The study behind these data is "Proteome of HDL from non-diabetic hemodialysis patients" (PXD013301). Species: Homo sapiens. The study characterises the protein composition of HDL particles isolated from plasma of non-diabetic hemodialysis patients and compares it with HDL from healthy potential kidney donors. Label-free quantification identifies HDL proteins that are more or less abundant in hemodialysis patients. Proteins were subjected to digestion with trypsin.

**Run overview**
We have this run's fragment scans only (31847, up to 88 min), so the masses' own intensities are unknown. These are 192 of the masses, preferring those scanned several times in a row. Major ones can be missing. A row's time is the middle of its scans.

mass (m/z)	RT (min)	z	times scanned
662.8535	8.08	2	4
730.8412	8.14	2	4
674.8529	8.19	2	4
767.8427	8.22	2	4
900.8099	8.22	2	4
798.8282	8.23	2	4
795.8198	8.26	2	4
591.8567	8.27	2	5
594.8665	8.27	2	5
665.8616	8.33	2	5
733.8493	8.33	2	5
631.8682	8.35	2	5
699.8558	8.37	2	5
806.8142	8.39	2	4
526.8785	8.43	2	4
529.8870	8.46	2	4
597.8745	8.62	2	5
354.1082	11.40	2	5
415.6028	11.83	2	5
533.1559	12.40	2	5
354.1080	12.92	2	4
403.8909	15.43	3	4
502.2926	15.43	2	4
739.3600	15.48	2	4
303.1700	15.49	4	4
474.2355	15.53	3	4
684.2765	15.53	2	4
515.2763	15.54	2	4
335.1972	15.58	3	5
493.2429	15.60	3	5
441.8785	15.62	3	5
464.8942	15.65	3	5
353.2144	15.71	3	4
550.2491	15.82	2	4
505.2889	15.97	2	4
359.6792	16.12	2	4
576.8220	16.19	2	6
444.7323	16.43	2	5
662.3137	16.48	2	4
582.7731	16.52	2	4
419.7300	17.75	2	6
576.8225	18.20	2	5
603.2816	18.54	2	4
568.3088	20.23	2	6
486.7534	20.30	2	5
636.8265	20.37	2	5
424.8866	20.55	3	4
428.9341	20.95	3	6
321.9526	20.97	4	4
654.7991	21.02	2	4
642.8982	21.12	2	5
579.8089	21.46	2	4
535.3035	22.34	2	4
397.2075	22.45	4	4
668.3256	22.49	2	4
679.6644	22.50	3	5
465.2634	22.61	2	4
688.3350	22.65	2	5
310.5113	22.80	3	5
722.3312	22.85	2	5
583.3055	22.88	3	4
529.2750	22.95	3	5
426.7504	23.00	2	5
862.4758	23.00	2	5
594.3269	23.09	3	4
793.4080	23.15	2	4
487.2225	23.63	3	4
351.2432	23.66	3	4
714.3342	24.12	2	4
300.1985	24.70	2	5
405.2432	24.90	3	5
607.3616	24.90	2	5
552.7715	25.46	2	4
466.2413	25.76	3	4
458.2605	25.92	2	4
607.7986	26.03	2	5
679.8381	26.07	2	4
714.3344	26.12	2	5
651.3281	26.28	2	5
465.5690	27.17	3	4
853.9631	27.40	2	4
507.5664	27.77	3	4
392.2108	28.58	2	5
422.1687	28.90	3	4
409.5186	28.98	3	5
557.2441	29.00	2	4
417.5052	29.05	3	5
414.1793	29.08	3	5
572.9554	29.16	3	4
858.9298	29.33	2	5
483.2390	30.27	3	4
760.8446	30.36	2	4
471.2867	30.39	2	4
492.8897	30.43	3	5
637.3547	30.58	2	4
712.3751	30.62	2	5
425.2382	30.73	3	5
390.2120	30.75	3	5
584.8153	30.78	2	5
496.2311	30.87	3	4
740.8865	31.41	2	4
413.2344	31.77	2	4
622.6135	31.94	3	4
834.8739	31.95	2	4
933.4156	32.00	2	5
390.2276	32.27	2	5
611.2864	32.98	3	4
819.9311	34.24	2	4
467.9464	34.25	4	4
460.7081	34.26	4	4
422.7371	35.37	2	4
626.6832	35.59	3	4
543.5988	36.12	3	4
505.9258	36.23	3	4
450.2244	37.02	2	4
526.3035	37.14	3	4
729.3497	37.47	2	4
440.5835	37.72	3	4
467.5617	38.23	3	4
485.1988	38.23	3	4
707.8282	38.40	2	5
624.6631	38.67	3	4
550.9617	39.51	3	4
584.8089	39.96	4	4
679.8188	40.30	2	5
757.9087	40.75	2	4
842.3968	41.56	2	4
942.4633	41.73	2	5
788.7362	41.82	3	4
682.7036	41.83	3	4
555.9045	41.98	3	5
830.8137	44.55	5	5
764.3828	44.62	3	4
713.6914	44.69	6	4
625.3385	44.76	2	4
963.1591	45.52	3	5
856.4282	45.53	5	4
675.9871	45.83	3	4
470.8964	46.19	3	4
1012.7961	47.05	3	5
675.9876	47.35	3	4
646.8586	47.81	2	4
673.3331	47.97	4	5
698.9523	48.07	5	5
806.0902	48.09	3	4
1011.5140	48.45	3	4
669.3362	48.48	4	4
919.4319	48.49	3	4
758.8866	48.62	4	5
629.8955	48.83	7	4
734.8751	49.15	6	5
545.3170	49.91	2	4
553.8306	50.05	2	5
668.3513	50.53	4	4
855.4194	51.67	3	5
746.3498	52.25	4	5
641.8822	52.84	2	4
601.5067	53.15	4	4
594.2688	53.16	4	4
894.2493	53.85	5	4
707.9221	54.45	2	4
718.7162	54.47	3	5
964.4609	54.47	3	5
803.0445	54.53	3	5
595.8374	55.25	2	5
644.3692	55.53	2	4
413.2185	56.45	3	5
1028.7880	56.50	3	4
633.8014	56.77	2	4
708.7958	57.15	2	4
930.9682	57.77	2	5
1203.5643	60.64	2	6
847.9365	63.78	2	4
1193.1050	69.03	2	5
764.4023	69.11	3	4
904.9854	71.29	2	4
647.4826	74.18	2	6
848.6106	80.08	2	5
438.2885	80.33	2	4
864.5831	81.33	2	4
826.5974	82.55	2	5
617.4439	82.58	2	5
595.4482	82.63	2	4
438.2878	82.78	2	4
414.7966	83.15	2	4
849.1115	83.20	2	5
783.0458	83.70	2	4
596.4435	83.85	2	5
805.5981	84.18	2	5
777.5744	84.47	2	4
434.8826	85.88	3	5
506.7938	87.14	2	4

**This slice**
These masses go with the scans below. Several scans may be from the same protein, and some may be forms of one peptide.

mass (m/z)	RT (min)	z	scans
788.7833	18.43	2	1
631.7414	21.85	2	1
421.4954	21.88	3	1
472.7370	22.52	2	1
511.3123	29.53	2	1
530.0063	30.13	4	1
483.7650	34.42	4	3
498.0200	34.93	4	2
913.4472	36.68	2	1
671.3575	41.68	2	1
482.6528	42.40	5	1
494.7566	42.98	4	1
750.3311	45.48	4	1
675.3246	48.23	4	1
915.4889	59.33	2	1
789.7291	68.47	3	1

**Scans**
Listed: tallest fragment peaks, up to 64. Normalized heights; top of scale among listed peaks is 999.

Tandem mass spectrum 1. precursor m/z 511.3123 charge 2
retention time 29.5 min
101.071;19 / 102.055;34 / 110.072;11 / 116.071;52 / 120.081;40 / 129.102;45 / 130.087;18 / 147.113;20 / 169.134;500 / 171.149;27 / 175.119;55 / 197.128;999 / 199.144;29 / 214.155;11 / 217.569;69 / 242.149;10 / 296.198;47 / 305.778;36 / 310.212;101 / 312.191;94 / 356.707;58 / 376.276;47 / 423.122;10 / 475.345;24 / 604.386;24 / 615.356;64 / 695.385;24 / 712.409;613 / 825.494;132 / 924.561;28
Peak assignments:
- y(1), 175.119
- y(5), 615.356
- y(6), 712.409
- y(6)(2+), 356.707
- y(7), 825.494
- b(2), 197.128
- b(3), 310.212
- y(6)-17, 695.385
- a(2), 169.134
- internal-LQ-28, 214.155
- internal-LQ, 242.149
- immonium Q, 101.071
Top hit: VPIPLQQAR
Reliability: very likely
From: Nesprin-1 (SYNE1, Q8NF91)

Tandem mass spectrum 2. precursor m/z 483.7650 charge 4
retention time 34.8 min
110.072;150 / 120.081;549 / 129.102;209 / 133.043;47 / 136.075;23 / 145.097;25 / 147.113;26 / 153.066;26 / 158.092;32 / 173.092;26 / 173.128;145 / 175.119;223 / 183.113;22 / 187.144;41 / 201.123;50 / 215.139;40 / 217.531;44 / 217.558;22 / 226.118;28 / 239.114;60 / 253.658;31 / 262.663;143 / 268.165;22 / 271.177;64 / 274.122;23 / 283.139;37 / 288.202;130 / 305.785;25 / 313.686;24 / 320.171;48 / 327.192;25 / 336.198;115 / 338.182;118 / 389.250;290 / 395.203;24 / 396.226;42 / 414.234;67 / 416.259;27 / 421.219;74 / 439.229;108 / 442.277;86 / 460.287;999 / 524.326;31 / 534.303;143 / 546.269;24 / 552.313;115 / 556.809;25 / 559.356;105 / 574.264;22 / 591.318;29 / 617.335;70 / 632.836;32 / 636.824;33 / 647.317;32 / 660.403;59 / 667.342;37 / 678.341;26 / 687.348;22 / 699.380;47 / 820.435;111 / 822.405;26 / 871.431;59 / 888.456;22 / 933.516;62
Peak assignments:
- y(1), 175.119
- y(2), 288.202
- y(3), 389.250
- y(4), 460.287
- y(5), 559.356
- y(6), 660.403
- y(7), 820.435
- y(8), 933.516
- y(11)(2+), 617.335
- b(2), 201.123
- b(3), 338.182
- b(4), 439.229
- b(5), 552.313
- b(6), 699.380
- b(8), 871.431
- b(10)(2+), 556.809
- b(11)(2+), 636.824
- b(12)(2+), 687.348
- y(1)-17, 158.092
- y(2)-17, 271.177
- y(4)-18, 442.277
- b(2)-18, 183.113
- b(3)-18, 320.171
- b(4)-18, 421.219
- b(5)-18, 534.303
- b(12)-18(2+), 678.341
- a(2), 173.128
- internal-AT-28, 145.097
- internal-AT, 173.092
- internal-TL-28, 187.144
- internal-TL, 215.139
- internal-HT, 239.114
- internal-LC[+57.0215], 274.122
- internal-GDKL, 414.234
- immonium H, 110.072
- immonium F, 120.081
- immonium C(cam), 133.043
Top hit: SLHTLFGDKLC[+57.0215]TVATLR
Reliability: near certain
From: Albumin (ALB, P02768)

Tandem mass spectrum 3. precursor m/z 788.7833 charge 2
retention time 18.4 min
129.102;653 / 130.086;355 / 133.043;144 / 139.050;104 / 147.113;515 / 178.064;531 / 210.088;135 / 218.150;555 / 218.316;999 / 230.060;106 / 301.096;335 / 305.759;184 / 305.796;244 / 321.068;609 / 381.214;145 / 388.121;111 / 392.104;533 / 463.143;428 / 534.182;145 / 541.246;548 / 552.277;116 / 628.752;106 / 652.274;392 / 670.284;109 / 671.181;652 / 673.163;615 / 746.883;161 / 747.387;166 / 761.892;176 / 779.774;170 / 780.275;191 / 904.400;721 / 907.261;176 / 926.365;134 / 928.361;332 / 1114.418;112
Peak assignments:
- y(1), 147.113
- y(2), 218.150
- y(3), 381.214
- y(4), 541.246
- y(5), 670.284
- y(7), 904.400
- y(9), 1114.418
- y(11)(2+), 628.752
- b(2), 321.068
- b(3), 392.104
- b(4), 463.143
- b(5), 534.182
- b(6), 673.163
- y(1)-18, 129.102
- y(1)-17, 130.086
- y(5)-18, 652.274
- a(1), 133.043
- prec-18(2+), 779.774
- prec-17(2+), 780.275
Top hit: C[+57.0215]C[+57.0215]AAADPHEC[+57.0215]YAK and an aluminium ion in place of three protons (+23.958 Da), position not fixed by the fragments
Reliability: very likely
From: Albumin (ALB, P02768)

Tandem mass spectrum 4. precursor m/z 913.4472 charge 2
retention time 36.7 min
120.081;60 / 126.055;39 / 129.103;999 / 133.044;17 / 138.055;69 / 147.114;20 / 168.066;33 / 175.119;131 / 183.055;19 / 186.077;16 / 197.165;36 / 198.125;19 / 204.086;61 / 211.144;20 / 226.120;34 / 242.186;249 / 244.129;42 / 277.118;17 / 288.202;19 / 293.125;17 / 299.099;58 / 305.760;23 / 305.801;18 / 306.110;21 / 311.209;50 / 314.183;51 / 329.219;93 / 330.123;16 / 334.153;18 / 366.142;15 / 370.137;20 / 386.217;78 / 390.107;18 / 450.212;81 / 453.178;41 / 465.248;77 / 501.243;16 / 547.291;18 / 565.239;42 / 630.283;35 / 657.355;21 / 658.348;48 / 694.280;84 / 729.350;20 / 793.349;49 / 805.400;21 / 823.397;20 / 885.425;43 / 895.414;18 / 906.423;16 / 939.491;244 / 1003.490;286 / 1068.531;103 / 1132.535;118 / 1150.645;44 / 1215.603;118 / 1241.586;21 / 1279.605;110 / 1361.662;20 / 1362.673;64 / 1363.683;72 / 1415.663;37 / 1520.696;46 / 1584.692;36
Peak assignments:
- y(1), 175.119
- y(3), 450.212
- y(4), 565.239
- y(5), 694.280
- y(6), 793.349
- y(7), 906.423
- y(8), 1003.490
- y(9), 1132.535
- y(10), 1279.605
- y(12), 1584.692
- b(2), 242.186
- b(3), 329.219
- b(4), 547.291
- b(6), 823.397
- y(3)-64, 386.217
- y(4)-64, 501.243
- y(5)-64, 630.283
- y(6)-64, 729.350
- y(8)-64, 939.491
- y(9)-64, 1068.531
- y(10)-64, 1215.603
- y(12)-64, 1520.696
- b(3)-18, 311.209
- b(6)-18, 805.400
- internal-SW[+31.9898]F, 453.178
- immonium F, 120.081
Top hit: LKSW[+31.9898]FEPLVEDM[+15.9949]QR
Reliability: very likely
From: Apolipoprotein E (APOE, P02649)

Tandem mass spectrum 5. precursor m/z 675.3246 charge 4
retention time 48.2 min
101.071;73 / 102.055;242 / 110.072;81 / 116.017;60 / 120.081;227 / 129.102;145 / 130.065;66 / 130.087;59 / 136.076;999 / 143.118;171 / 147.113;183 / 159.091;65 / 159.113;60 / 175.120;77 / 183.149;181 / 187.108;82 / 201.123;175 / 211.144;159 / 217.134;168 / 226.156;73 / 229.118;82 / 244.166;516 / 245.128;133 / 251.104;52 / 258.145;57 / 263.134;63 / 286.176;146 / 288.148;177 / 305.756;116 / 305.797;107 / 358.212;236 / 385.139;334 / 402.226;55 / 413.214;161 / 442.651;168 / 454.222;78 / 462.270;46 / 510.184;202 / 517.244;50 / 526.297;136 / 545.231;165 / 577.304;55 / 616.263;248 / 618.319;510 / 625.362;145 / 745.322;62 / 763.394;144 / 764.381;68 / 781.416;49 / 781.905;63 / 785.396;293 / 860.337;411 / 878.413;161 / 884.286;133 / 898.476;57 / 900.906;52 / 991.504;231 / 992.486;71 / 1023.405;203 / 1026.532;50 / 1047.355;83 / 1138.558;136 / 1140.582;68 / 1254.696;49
Peak assignments:
- y(1), 147.113
- y(3), 413.214
- y(4), 526.297
- y(5), 625.362
- y(6), 785.396
- y(7), 898.476
- y(8), 1026.532
- y(9), 1140.582
- b(2), 288.148
- b(4), 545.231
- b(5), 616.263
- b(6)(2+), 385.139
- b(7), 884.286
- b(7)(2+), 442.651
- b(8), 1047.355
- b(15)(2+), 900.906
- y(1)-18, 129.102
- y(1)-17, 130.087
- y(2)-18, 258.145
- internal-SVV, 286.176
- immonium Q, 101.071
- immonium E, 102.055
- immonium H, 110.072
- immonium Y, 136.076
Top hit: RMPC[+57.0215]AEDYLSVVLNQLC[+57.0215]VLHEK with an aluminium ion in place of three protons (+23.958 Da); the site is not settled
Reliability: very likely
From: Albumin (ALB, P02768)

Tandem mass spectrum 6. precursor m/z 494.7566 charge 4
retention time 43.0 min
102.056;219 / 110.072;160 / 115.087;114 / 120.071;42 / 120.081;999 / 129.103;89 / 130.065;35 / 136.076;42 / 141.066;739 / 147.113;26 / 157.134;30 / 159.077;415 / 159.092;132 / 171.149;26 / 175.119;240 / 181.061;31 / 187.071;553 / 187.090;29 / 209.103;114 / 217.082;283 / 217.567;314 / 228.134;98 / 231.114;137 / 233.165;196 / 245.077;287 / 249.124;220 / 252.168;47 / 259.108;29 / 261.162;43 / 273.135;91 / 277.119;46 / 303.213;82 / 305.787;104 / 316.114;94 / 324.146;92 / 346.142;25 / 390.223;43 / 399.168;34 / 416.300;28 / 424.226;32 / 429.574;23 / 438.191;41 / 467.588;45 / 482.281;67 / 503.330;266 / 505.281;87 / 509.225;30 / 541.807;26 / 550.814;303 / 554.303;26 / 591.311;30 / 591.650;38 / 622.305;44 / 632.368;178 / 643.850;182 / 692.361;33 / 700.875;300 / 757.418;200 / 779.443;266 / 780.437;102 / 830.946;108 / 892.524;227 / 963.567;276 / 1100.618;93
Peak assignments:
- y(1), 175.119
- y(2), 303.213
- y(3), 416.300
- y(4), 503.330
- y(4)(2+), 252.168
- y(5), 632.368
- y(6), 779.443
- y(6)(2+), 390.223
- y(7), 892.524
- y(8), 963.567
- y(8)(2+), 482.281
- y(9), 1100.618
- y(9)(2+), 550.814
- y(10)(2+), 643.850
- y(10)(3+), 429.574
- y(11)(2+), 700.875
- y(11)(3+), 467.588
- y(12)(2+), 757.418
- y(12)(3+), 505.281
- y(13)(2+), 830.946
- y(13)(3+), 554.303
- b(2), 187.071
- b(3), 316.114
- y(9)-18(2+), 541.807
- y(11)-17(2+), 692.361
- a(2), 159.077
- internal-HA, 209.103
- internal-ES, 217.082
- internal-LN, 228.134
- internal-FL-28, 233.165
- internal-DE, 245.077
- internal-EF-28, 249.124
- internal-EF-18, 259.108
- internal-FL, 261.162
- internal-EF, 277.119
- internal-WH, 324.146
- internal-NWH, 438.191
- internal-NWHA, 509.225
- immonium E, 102.056
- immonium H, 110.072
- immonium F, 120.081
- immonium W, 159.092
Top hit: ADEFLNWHALFESIKR
Reliability: near certain
From: Keratinocyte differentiation-associated protein (KRTDAP, P60985) (or a close relative)

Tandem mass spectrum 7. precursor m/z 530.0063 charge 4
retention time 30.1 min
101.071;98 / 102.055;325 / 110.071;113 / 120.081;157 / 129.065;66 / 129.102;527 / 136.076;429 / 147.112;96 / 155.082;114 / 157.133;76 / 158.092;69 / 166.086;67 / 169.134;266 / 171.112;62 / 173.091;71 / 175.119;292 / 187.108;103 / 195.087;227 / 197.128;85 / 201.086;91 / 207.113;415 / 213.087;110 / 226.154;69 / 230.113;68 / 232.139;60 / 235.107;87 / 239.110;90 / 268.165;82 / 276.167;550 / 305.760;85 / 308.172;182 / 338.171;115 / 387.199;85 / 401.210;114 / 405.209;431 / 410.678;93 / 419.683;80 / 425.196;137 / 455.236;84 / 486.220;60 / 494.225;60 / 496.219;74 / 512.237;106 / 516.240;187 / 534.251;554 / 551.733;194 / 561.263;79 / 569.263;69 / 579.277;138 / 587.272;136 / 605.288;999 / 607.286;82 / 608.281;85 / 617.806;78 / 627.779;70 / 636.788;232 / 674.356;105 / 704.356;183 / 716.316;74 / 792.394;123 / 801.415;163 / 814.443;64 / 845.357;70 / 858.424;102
Peak assignments: -
Top hit: unidentified

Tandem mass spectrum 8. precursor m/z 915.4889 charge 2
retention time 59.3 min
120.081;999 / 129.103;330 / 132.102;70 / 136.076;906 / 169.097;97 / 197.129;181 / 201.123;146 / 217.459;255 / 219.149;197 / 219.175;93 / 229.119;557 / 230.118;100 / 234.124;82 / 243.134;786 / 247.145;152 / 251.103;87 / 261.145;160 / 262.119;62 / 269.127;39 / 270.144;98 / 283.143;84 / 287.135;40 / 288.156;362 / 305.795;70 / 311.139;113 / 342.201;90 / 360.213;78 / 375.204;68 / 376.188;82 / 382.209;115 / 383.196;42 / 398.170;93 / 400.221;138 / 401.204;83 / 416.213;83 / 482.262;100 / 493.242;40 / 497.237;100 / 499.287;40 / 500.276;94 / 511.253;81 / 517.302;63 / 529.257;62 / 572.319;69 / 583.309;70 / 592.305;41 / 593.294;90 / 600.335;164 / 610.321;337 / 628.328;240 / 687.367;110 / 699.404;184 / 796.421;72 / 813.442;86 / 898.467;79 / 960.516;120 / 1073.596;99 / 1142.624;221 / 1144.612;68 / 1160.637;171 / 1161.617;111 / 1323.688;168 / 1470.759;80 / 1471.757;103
Peak assignments:
- y(1), 132.102
- y(2), 261.145
- y(3), 360.213
- b(6), 600.335
- b(7), 699.404
- b(8), 813.442
- b(9), 960.516
- b(10), 1073.596
- b(11), 1160.637
- b(12), 1323.688
- b(13), 1470.759
- y(2)-18, 243.134
- y(3)-18, 342.201
- b(6)-17, 583.309
- b(8)-17, 796.421
- b(11)-18, 1142.624
- internal-LS, 201.123
- internal-FV-28, 219.149
- internal-VE, 229.119
- internal-NF-28, 234.124
- internal-FV, 247.145
- internal-SY, 251.103
- internal-NF, 262.119
- internal-YF-28, 283.143
- internal-YF, 311.139
- internal-NFL, 375.204
- internal-FVE, 376.188
- internal-SYF, 398.170
- internal-GTEL, 401.204
- internal-SYFV, 497.237
- internal-FLSY, 511.253
- immonium F, 120.081
- immonium Y, 136.076
- b(13) M+1, 1471.757
Top hit: KAGTELVNFLSYFVEL
Reliability: near certain
From: Apolipoprotein A-II (APOA2, P02652)

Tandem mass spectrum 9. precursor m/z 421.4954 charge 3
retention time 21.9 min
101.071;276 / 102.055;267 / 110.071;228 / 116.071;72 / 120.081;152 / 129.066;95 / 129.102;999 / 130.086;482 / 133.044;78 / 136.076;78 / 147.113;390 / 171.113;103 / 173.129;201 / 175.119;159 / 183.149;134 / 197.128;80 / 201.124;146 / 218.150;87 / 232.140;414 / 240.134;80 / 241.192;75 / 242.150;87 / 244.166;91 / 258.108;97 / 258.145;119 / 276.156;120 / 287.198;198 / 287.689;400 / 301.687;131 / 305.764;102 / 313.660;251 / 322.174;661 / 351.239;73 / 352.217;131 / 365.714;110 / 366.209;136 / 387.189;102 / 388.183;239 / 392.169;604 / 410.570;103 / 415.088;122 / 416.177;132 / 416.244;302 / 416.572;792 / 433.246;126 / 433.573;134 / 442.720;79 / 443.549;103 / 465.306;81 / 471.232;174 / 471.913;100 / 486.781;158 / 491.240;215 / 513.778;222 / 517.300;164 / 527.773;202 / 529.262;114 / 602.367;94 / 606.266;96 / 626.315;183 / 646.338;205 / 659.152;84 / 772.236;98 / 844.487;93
Peak assignments:
- y(1), 175.119
- y(2), 232.140
- y(3), 392.169
- y(4), 491.240
- y(5), 606.266
- b(2), 171.113
- b(3), 242.150
- b(7), 772.236
- immonium E, 102.055
- immonium C(cam), 133.044
Top hit: LGADM[+15.9949]EDVC[+57.0215]GR with an aluminium ion in place of three protons (+23.958 Da) (unlocalised)
Reliability: toss-up
From: Apolipoprotein E (APOE, P02649), if the peptide is right

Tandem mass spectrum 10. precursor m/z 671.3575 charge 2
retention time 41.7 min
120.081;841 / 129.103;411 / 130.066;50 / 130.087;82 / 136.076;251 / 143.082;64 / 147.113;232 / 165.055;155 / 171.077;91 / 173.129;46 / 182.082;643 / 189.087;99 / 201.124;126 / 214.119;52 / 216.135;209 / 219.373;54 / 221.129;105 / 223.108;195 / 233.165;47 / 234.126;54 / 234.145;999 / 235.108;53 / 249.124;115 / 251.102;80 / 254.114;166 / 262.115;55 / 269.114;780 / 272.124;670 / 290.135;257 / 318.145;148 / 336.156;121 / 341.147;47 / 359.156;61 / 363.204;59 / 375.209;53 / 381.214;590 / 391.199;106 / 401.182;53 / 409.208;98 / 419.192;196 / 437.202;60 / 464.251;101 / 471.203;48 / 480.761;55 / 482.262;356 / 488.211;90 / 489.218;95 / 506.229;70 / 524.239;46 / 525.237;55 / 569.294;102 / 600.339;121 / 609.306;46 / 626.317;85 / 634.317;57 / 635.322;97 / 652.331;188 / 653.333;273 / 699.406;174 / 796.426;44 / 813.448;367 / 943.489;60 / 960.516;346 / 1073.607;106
Compared with scan 8, the neutral mass is about 488.26 Da lighter. The peaks in common include that scan's b(6), b(7), b(8), b(9) and b(10).
Peak assignments:
- y(1), 182.082
- y(2), 269.114
- b(6), 600.339
- b(7), 699.406
- b(8), 813.448
- b(9), 960.516
- b(9)(2+), 480.761
- b(10), 1073.607
- y(2)-18, 251.102
- b(8)-17, 796.426
- b(9)-17, 943.489
- internal-AGTE, 359.156
- immonium F, 120.081
- immonium Y, 136.076
Top hit: KAGTELVNFLSY
Reliability: near certain
From: Apolipoprotein A-II (APOA2, P02652)

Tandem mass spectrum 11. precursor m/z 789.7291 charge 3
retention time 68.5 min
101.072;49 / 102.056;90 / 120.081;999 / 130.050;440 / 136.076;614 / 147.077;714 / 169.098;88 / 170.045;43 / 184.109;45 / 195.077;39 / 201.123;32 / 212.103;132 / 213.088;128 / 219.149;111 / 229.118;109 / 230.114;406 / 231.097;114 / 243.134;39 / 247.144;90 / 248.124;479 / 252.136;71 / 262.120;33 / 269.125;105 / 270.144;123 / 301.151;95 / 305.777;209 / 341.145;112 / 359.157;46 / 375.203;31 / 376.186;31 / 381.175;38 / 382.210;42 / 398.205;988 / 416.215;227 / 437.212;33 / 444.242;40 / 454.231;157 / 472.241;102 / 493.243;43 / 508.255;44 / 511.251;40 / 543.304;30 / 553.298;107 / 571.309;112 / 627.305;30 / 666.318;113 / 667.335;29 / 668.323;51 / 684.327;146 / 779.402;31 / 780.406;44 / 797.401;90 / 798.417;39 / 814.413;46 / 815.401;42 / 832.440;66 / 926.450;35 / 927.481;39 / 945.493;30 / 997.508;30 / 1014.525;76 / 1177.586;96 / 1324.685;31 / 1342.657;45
Peak assignments: -
Top hit: no reliable match

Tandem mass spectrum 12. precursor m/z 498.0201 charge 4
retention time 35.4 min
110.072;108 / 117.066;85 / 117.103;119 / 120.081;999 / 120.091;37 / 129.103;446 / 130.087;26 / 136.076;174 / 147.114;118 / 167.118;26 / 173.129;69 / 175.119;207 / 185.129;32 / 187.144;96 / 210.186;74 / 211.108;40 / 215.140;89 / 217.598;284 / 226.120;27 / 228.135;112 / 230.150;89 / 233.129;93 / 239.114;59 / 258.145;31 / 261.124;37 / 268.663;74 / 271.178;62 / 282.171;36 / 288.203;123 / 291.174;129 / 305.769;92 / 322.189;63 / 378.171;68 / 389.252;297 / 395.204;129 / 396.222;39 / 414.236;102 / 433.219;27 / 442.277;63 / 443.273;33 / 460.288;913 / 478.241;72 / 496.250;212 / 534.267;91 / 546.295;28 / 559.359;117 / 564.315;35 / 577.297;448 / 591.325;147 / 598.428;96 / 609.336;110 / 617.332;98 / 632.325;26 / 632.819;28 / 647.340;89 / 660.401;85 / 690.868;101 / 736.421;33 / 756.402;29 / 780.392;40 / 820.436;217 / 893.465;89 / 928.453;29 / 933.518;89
Compared with scan 2, the neutral mass is about 57.02 Da heavier. The peaks in common include scan 2's y(2), y(3), y(4), y(5), y(6), y(7), y(8) and y(11)(2+). Moved by the same mass: scan 2's b(2) to 258.145, b(3) to 395.204, b(4) to 496.250, b(5) to 609.336, b(6) to 756.402.
Peak assignments:
- y(1), 175.119
- y(2), 288.203
- y(3), 389.252
- y(4), 460.288
- y(5), 559.359
- y(6), 660.401
- y(7), 820.436
- y(8), 933.518
- y(11)(2+), 617.332
- y(12)(2+), 690.868
- b(2), 258.145
- b(3), 395.204
- b(4), 496.250
- b(5), 609.336
- b(6), 756.402
- b(8), 928.453
- y(2)-17, 271.178
- y(4)-18, 442.277
- y(6)-17(2+), 322.189
- b(4)-18, 478.241
- b(5)-18, 591.325
- a(1), 117.066
- a(2), 230.150
- internal-TL-28, 187.144
- internal-TL, 215.140
- internal-HT, 239.114
- internal-GDKL, 414.236
- immonium H, 110.072
- immonium F, 120.081
Top hit: [+57.0215]-SLHTLFGDKLC[+57.0215]TVATLR
Reliability: likely
From: Albumin (ALB, P02768), if the peptide is right

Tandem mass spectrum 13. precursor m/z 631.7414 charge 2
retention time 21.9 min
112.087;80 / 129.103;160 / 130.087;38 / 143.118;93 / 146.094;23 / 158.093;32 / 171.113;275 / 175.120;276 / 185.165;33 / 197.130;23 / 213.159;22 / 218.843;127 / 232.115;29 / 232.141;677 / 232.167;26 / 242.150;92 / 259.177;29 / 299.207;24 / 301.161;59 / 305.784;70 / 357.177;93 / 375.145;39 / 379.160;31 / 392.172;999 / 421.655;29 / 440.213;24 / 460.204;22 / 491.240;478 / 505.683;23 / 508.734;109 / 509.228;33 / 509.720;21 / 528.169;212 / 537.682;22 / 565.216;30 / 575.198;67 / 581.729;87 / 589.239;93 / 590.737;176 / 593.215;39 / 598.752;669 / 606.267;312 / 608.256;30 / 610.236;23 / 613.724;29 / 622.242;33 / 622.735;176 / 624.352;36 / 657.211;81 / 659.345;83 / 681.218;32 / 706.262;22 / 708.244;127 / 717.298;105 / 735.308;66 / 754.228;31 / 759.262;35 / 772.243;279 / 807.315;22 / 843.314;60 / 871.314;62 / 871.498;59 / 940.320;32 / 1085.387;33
Peak assignments:
- y(1), 175.120
- y(2), 232.141
- y(3), 392.172
- y(4), 491.240
- y(5), 606.267
- y(6), 735.308
- y(10)(2+), 575.198
- b(2), 171.113
- b(3), 242.150
- b(5), 528.169
- b(6), 657.211
- b(7), 772.243
- b(8), 871.314
- y(1)-17, 158.093
- y(3)-17, 375.145
- y(5)-17, 589.239
- y(6)-18, 717.298
- y(9)-18(2+), 537.682
- y(10)-64, 1085.387
- b(6)-64, 593.215
- b(7)-64, 708.244
- b(7)-18, 754.228
- b(8)-64, 807.315
- a(2), 143.118
- a(8), 843.314
- prec-18(2+), 622.735
- immonium R-17, 112.087
Top hit: LGADM[+15.9949]EDVC[+57.0215]GR and an aluminium ion in place of three protons (+23.958 Da), position not fixed by the fragments
Reliability: very likely
From: Apolipoprotein E (APOE, P02649)

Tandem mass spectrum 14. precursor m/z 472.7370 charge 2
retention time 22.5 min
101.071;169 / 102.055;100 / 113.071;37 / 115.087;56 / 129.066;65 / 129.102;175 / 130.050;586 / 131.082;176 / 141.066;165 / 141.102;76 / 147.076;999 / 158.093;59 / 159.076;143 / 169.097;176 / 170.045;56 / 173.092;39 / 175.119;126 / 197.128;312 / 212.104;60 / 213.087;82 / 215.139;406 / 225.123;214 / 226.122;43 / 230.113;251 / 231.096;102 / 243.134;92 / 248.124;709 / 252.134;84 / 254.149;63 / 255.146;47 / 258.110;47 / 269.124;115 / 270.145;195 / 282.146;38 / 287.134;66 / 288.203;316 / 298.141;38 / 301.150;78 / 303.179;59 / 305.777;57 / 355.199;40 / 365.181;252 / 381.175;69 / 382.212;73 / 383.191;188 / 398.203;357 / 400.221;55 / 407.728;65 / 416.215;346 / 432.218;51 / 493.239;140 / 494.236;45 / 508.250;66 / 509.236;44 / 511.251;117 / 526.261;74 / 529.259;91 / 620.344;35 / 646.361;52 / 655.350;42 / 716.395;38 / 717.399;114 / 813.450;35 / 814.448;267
Peak assignments:
- y(1), 147.076
- y(2), 248.124
- y(4), 416.215
- b(2), 243.134
- b(5), 529.259
- y(1)-18, 129.066
- y(1)-17, 130.050
- y(2)-18, 230.113
- y(2)-17, 231.096
- y(3)-18, 301.150
- y(4)-18, 398.203
- y(5)-18, 526.261
- b(2)-18, 225.123
- b(3)-18, 282.146
- b(4)-18, 383.191
- b(5)-18, 511.251
- a(1), 102.055
- a(2), 215.139
- internal-GT-28, 131.082
- internal-GT-18, 141.066
- internal-PA-28, 141.102
- internal-GT, 159.076
- internal-PA, 169.097
- internal-AT, 173.092
- internal-PAT-18, 252.134
- internal-GTQ-18, 269.124
- internal-PAT, 270.145
- internal-GTQ, 287.134
- internal-LGTQ, 400.221
- immonium Q, 101.071
Top hit: ELGTQPATQ
Reliability: near certain
From: Apolipoprotein A-II (APOA2, P02652)

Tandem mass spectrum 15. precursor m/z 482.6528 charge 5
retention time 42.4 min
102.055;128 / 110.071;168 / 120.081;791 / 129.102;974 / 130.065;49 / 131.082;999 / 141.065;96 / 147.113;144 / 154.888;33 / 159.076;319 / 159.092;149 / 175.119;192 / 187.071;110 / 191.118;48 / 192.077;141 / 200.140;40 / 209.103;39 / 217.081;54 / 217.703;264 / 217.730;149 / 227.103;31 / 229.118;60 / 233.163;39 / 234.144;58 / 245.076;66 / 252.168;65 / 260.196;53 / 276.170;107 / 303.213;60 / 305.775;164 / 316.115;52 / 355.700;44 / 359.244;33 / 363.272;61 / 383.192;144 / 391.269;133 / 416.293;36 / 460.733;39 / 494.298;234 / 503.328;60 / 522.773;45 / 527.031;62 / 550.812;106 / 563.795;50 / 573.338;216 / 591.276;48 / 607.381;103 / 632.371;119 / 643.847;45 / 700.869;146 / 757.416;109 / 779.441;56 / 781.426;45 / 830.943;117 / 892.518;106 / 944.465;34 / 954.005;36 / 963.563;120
Relative to scan 6, this peptide measures about 433.23 Da heavier. The peaks in common include scan 6's y(6), y(7), y(8), y(9)(2+), y(10)(2+), y(11)(2+), y(12)(2+) and y(13)(2+).
Peak assignments:
- y(1), 175.119
- y(2), 303.213
- y(3), 416.293
- y(4), 503.328
- y(4)(2+), 252.168
- y(5), 632.371
- y(6), 779.441
- y(7), 892.518
- y(8), 963.563
- y(9)(2+), 550.812
- y(10)(2+), 643.847
- y(11)(2+), 700.869
- y(12)(2+), 757.416
- y(13)(2+), 830.943
- b(2), 159.076
- y(3)-17(2+), 200.140
- y(15)-17(2+), 944.465
- b(2)-18, 141.065
- a(2), 131.082
- internal-AD, 187.071
- internal-HA, 209.103
- internal-ES, 217.081
- internal-DE, 245.076
- internal-FK, 276.170
- internal-ADE, 316.115
- immonium E, 102.055
- immonium H, 110.071
- immonium F, 120.081
- immonium W, 159.092
Top hit: SAFKADEFLNWHALFESIKR
Reliability: near certain
From: Keratinocyte differentiation-associated protein (KRTDAP, P60985) (or a close relative)

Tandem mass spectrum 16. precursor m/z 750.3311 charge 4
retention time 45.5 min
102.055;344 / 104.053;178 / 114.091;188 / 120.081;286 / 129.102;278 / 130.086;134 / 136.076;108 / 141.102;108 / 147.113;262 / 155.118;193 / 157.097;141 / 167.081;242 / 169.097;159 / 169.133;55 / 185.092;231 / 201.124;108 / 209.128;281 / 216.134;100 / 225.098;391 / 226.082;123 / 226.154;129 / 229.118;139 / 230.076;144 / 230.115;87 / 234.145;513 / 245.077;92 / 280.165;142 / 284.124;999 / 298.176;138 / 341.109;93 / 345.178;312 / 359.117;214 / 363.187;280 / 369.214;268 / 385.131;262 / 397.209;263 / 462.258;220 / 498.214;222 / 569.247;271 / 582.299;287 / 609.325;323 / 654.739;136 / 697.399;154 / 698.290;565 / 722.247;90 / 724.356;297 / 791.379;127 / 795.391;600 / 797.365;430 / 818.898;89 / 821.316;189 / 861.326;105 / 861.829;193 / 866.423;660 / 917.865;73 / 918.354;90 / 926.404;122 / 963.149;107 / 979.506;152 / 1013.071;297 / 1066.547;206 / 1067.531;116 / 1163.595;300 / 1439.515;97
Peak assignments:
- y(1), 147.113
- y(2), 234.145
- y(3), 363.187
- y(4), 462.258
- y(5), 609.325
- y(6), 724.356
- y(7), 795.391
- y(8), 866.423
- y(9), 979.506
- y(10), 1066.547
- y(11), 1163.595
- y(11)(2+), 582.299
- b(2), 225.098
- b(3), 385.131
- b(4), 498.214
- b(5), 569.247
- b(6), 698.290
- b(7), 797.365
- b(8), 926.404
- b(11)(2+), 654.739
- b(12), 1439.515
- b(15)(2+), 861.829
- b(16)(2+), 918.354
- y(1)-18, 129.102
- y(1)-17, 130.086
- y(2)-18, 216.134
- y(3)-18, 345.178
- internal-PA-28, 141.102
- internal-PS-28, 157.097
- internal-PS-18, 167.081
- internal-PA, 169.097
- internal-PS, 185.092
- internal-SL, 201.124
- internal-EV, 229.118
- internal-LPS-18, 280.165
- internal-PAD, 284.124
- internal-LPS, 298.176
- internal-PSLA, 369.214
- internal-PADL, 397.209
- immonium E, 102.055
- immonium M, 104.053
- immonium F, 120.081
Top hit: SHC[+57.0215]IAEVENDEMPADLPSLAADFVESK + an aluminium ion in place of three protons (+23.958 Da) (site open)
Reliability: very likely
From: Albumin (ALB, P02768)

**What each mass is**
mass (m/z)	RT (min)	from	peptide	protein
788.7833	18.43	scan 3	C[+57.0215]C[+57.0215]AAADPHEC[+57.0215]YAK with an aluminium ion in place of three protons (+23.958 Da) (unlocalised)	ALB
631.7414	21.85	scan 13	LGADM[+15.9949]EDVC[+57.0215]GR with an aluminium ion in place of three protons (+23.958 Da) (unlocalised)	APOE
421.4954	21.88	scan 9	LGADM[+15.9949]EDVC[+57.0215]GR plus an aluminium ion in place of three protons (+23.958 Da), site not determined (only a guess)	APOE, if the peptide is right
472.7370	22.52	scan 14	ELGTQPATQ	APOA2
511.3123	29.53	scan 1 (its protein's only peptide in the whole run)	VPIPLQQAR	SYNE1 (rests on one peptide)
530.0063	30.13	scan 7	unassigned	-
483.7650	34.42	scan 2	SLHTLFGDKLC[+57.0215]TVATLR	ALB
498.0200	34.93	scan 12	[+57.0215]-SLHTLFGDKLC[+57.0215]TVATLR (uncertain)	ALB, if the peptide is right
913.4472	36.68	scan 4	LKSW[+31.9898]FEPLVEDM[+15.9949]QR	APOE
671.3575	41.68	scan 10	KAGTELVNFLSY	APOA2
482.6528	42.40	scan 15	SAFKADEFLNWHALFESIKR	KRTDAP (or a close relative)
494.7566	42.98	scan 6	ADEFLNWHALFESIKR	KRTDAP (or a close relative)
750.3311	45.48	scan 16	SHC[+57.0215]IAEVENDEMPADLPSLAADFVESK + an aluminium ion in place of three protons (+23.958 Da) (site open)	ALB
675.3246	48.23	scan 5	RMPC[+57.0215]AEDYLSVVLNQLC[+57.0215]VLHEK and an aluminium ion in place of three protons (+23.958 Da), position not fixed by the fragments	ALB
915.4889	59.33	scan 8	KAGTELVNFLSYFVEL	APOA2
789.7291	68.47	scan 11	unassigned	-

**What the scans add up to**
- Scans 2, 3, 5 and 16: 4 peptides of Albumin (ALB, P02768). These scans cover residues 89-105, 311-337, 384-396 and 469-490 of its 609 residues. Scan 12 may belong here too.
- Scans 4 and 13: 2 peptides of Apolipoprotein E (APOE, P02649). These scans cover residues 122-132 and 279-292 of its 317 residues. Scan 9 may belong here too.
- Scans 6 and 15: 2 peptides of Keratinocyte differentiation-associated protein (KRTDAP, P60985). These scans cover residues 56-75 of its 99 residues.
- Scans 8, 10 and 14: 3 peptides of Apolipoprotein A-II (APOA2, P02652). These scans cover residues 78-100 of its 100 residues.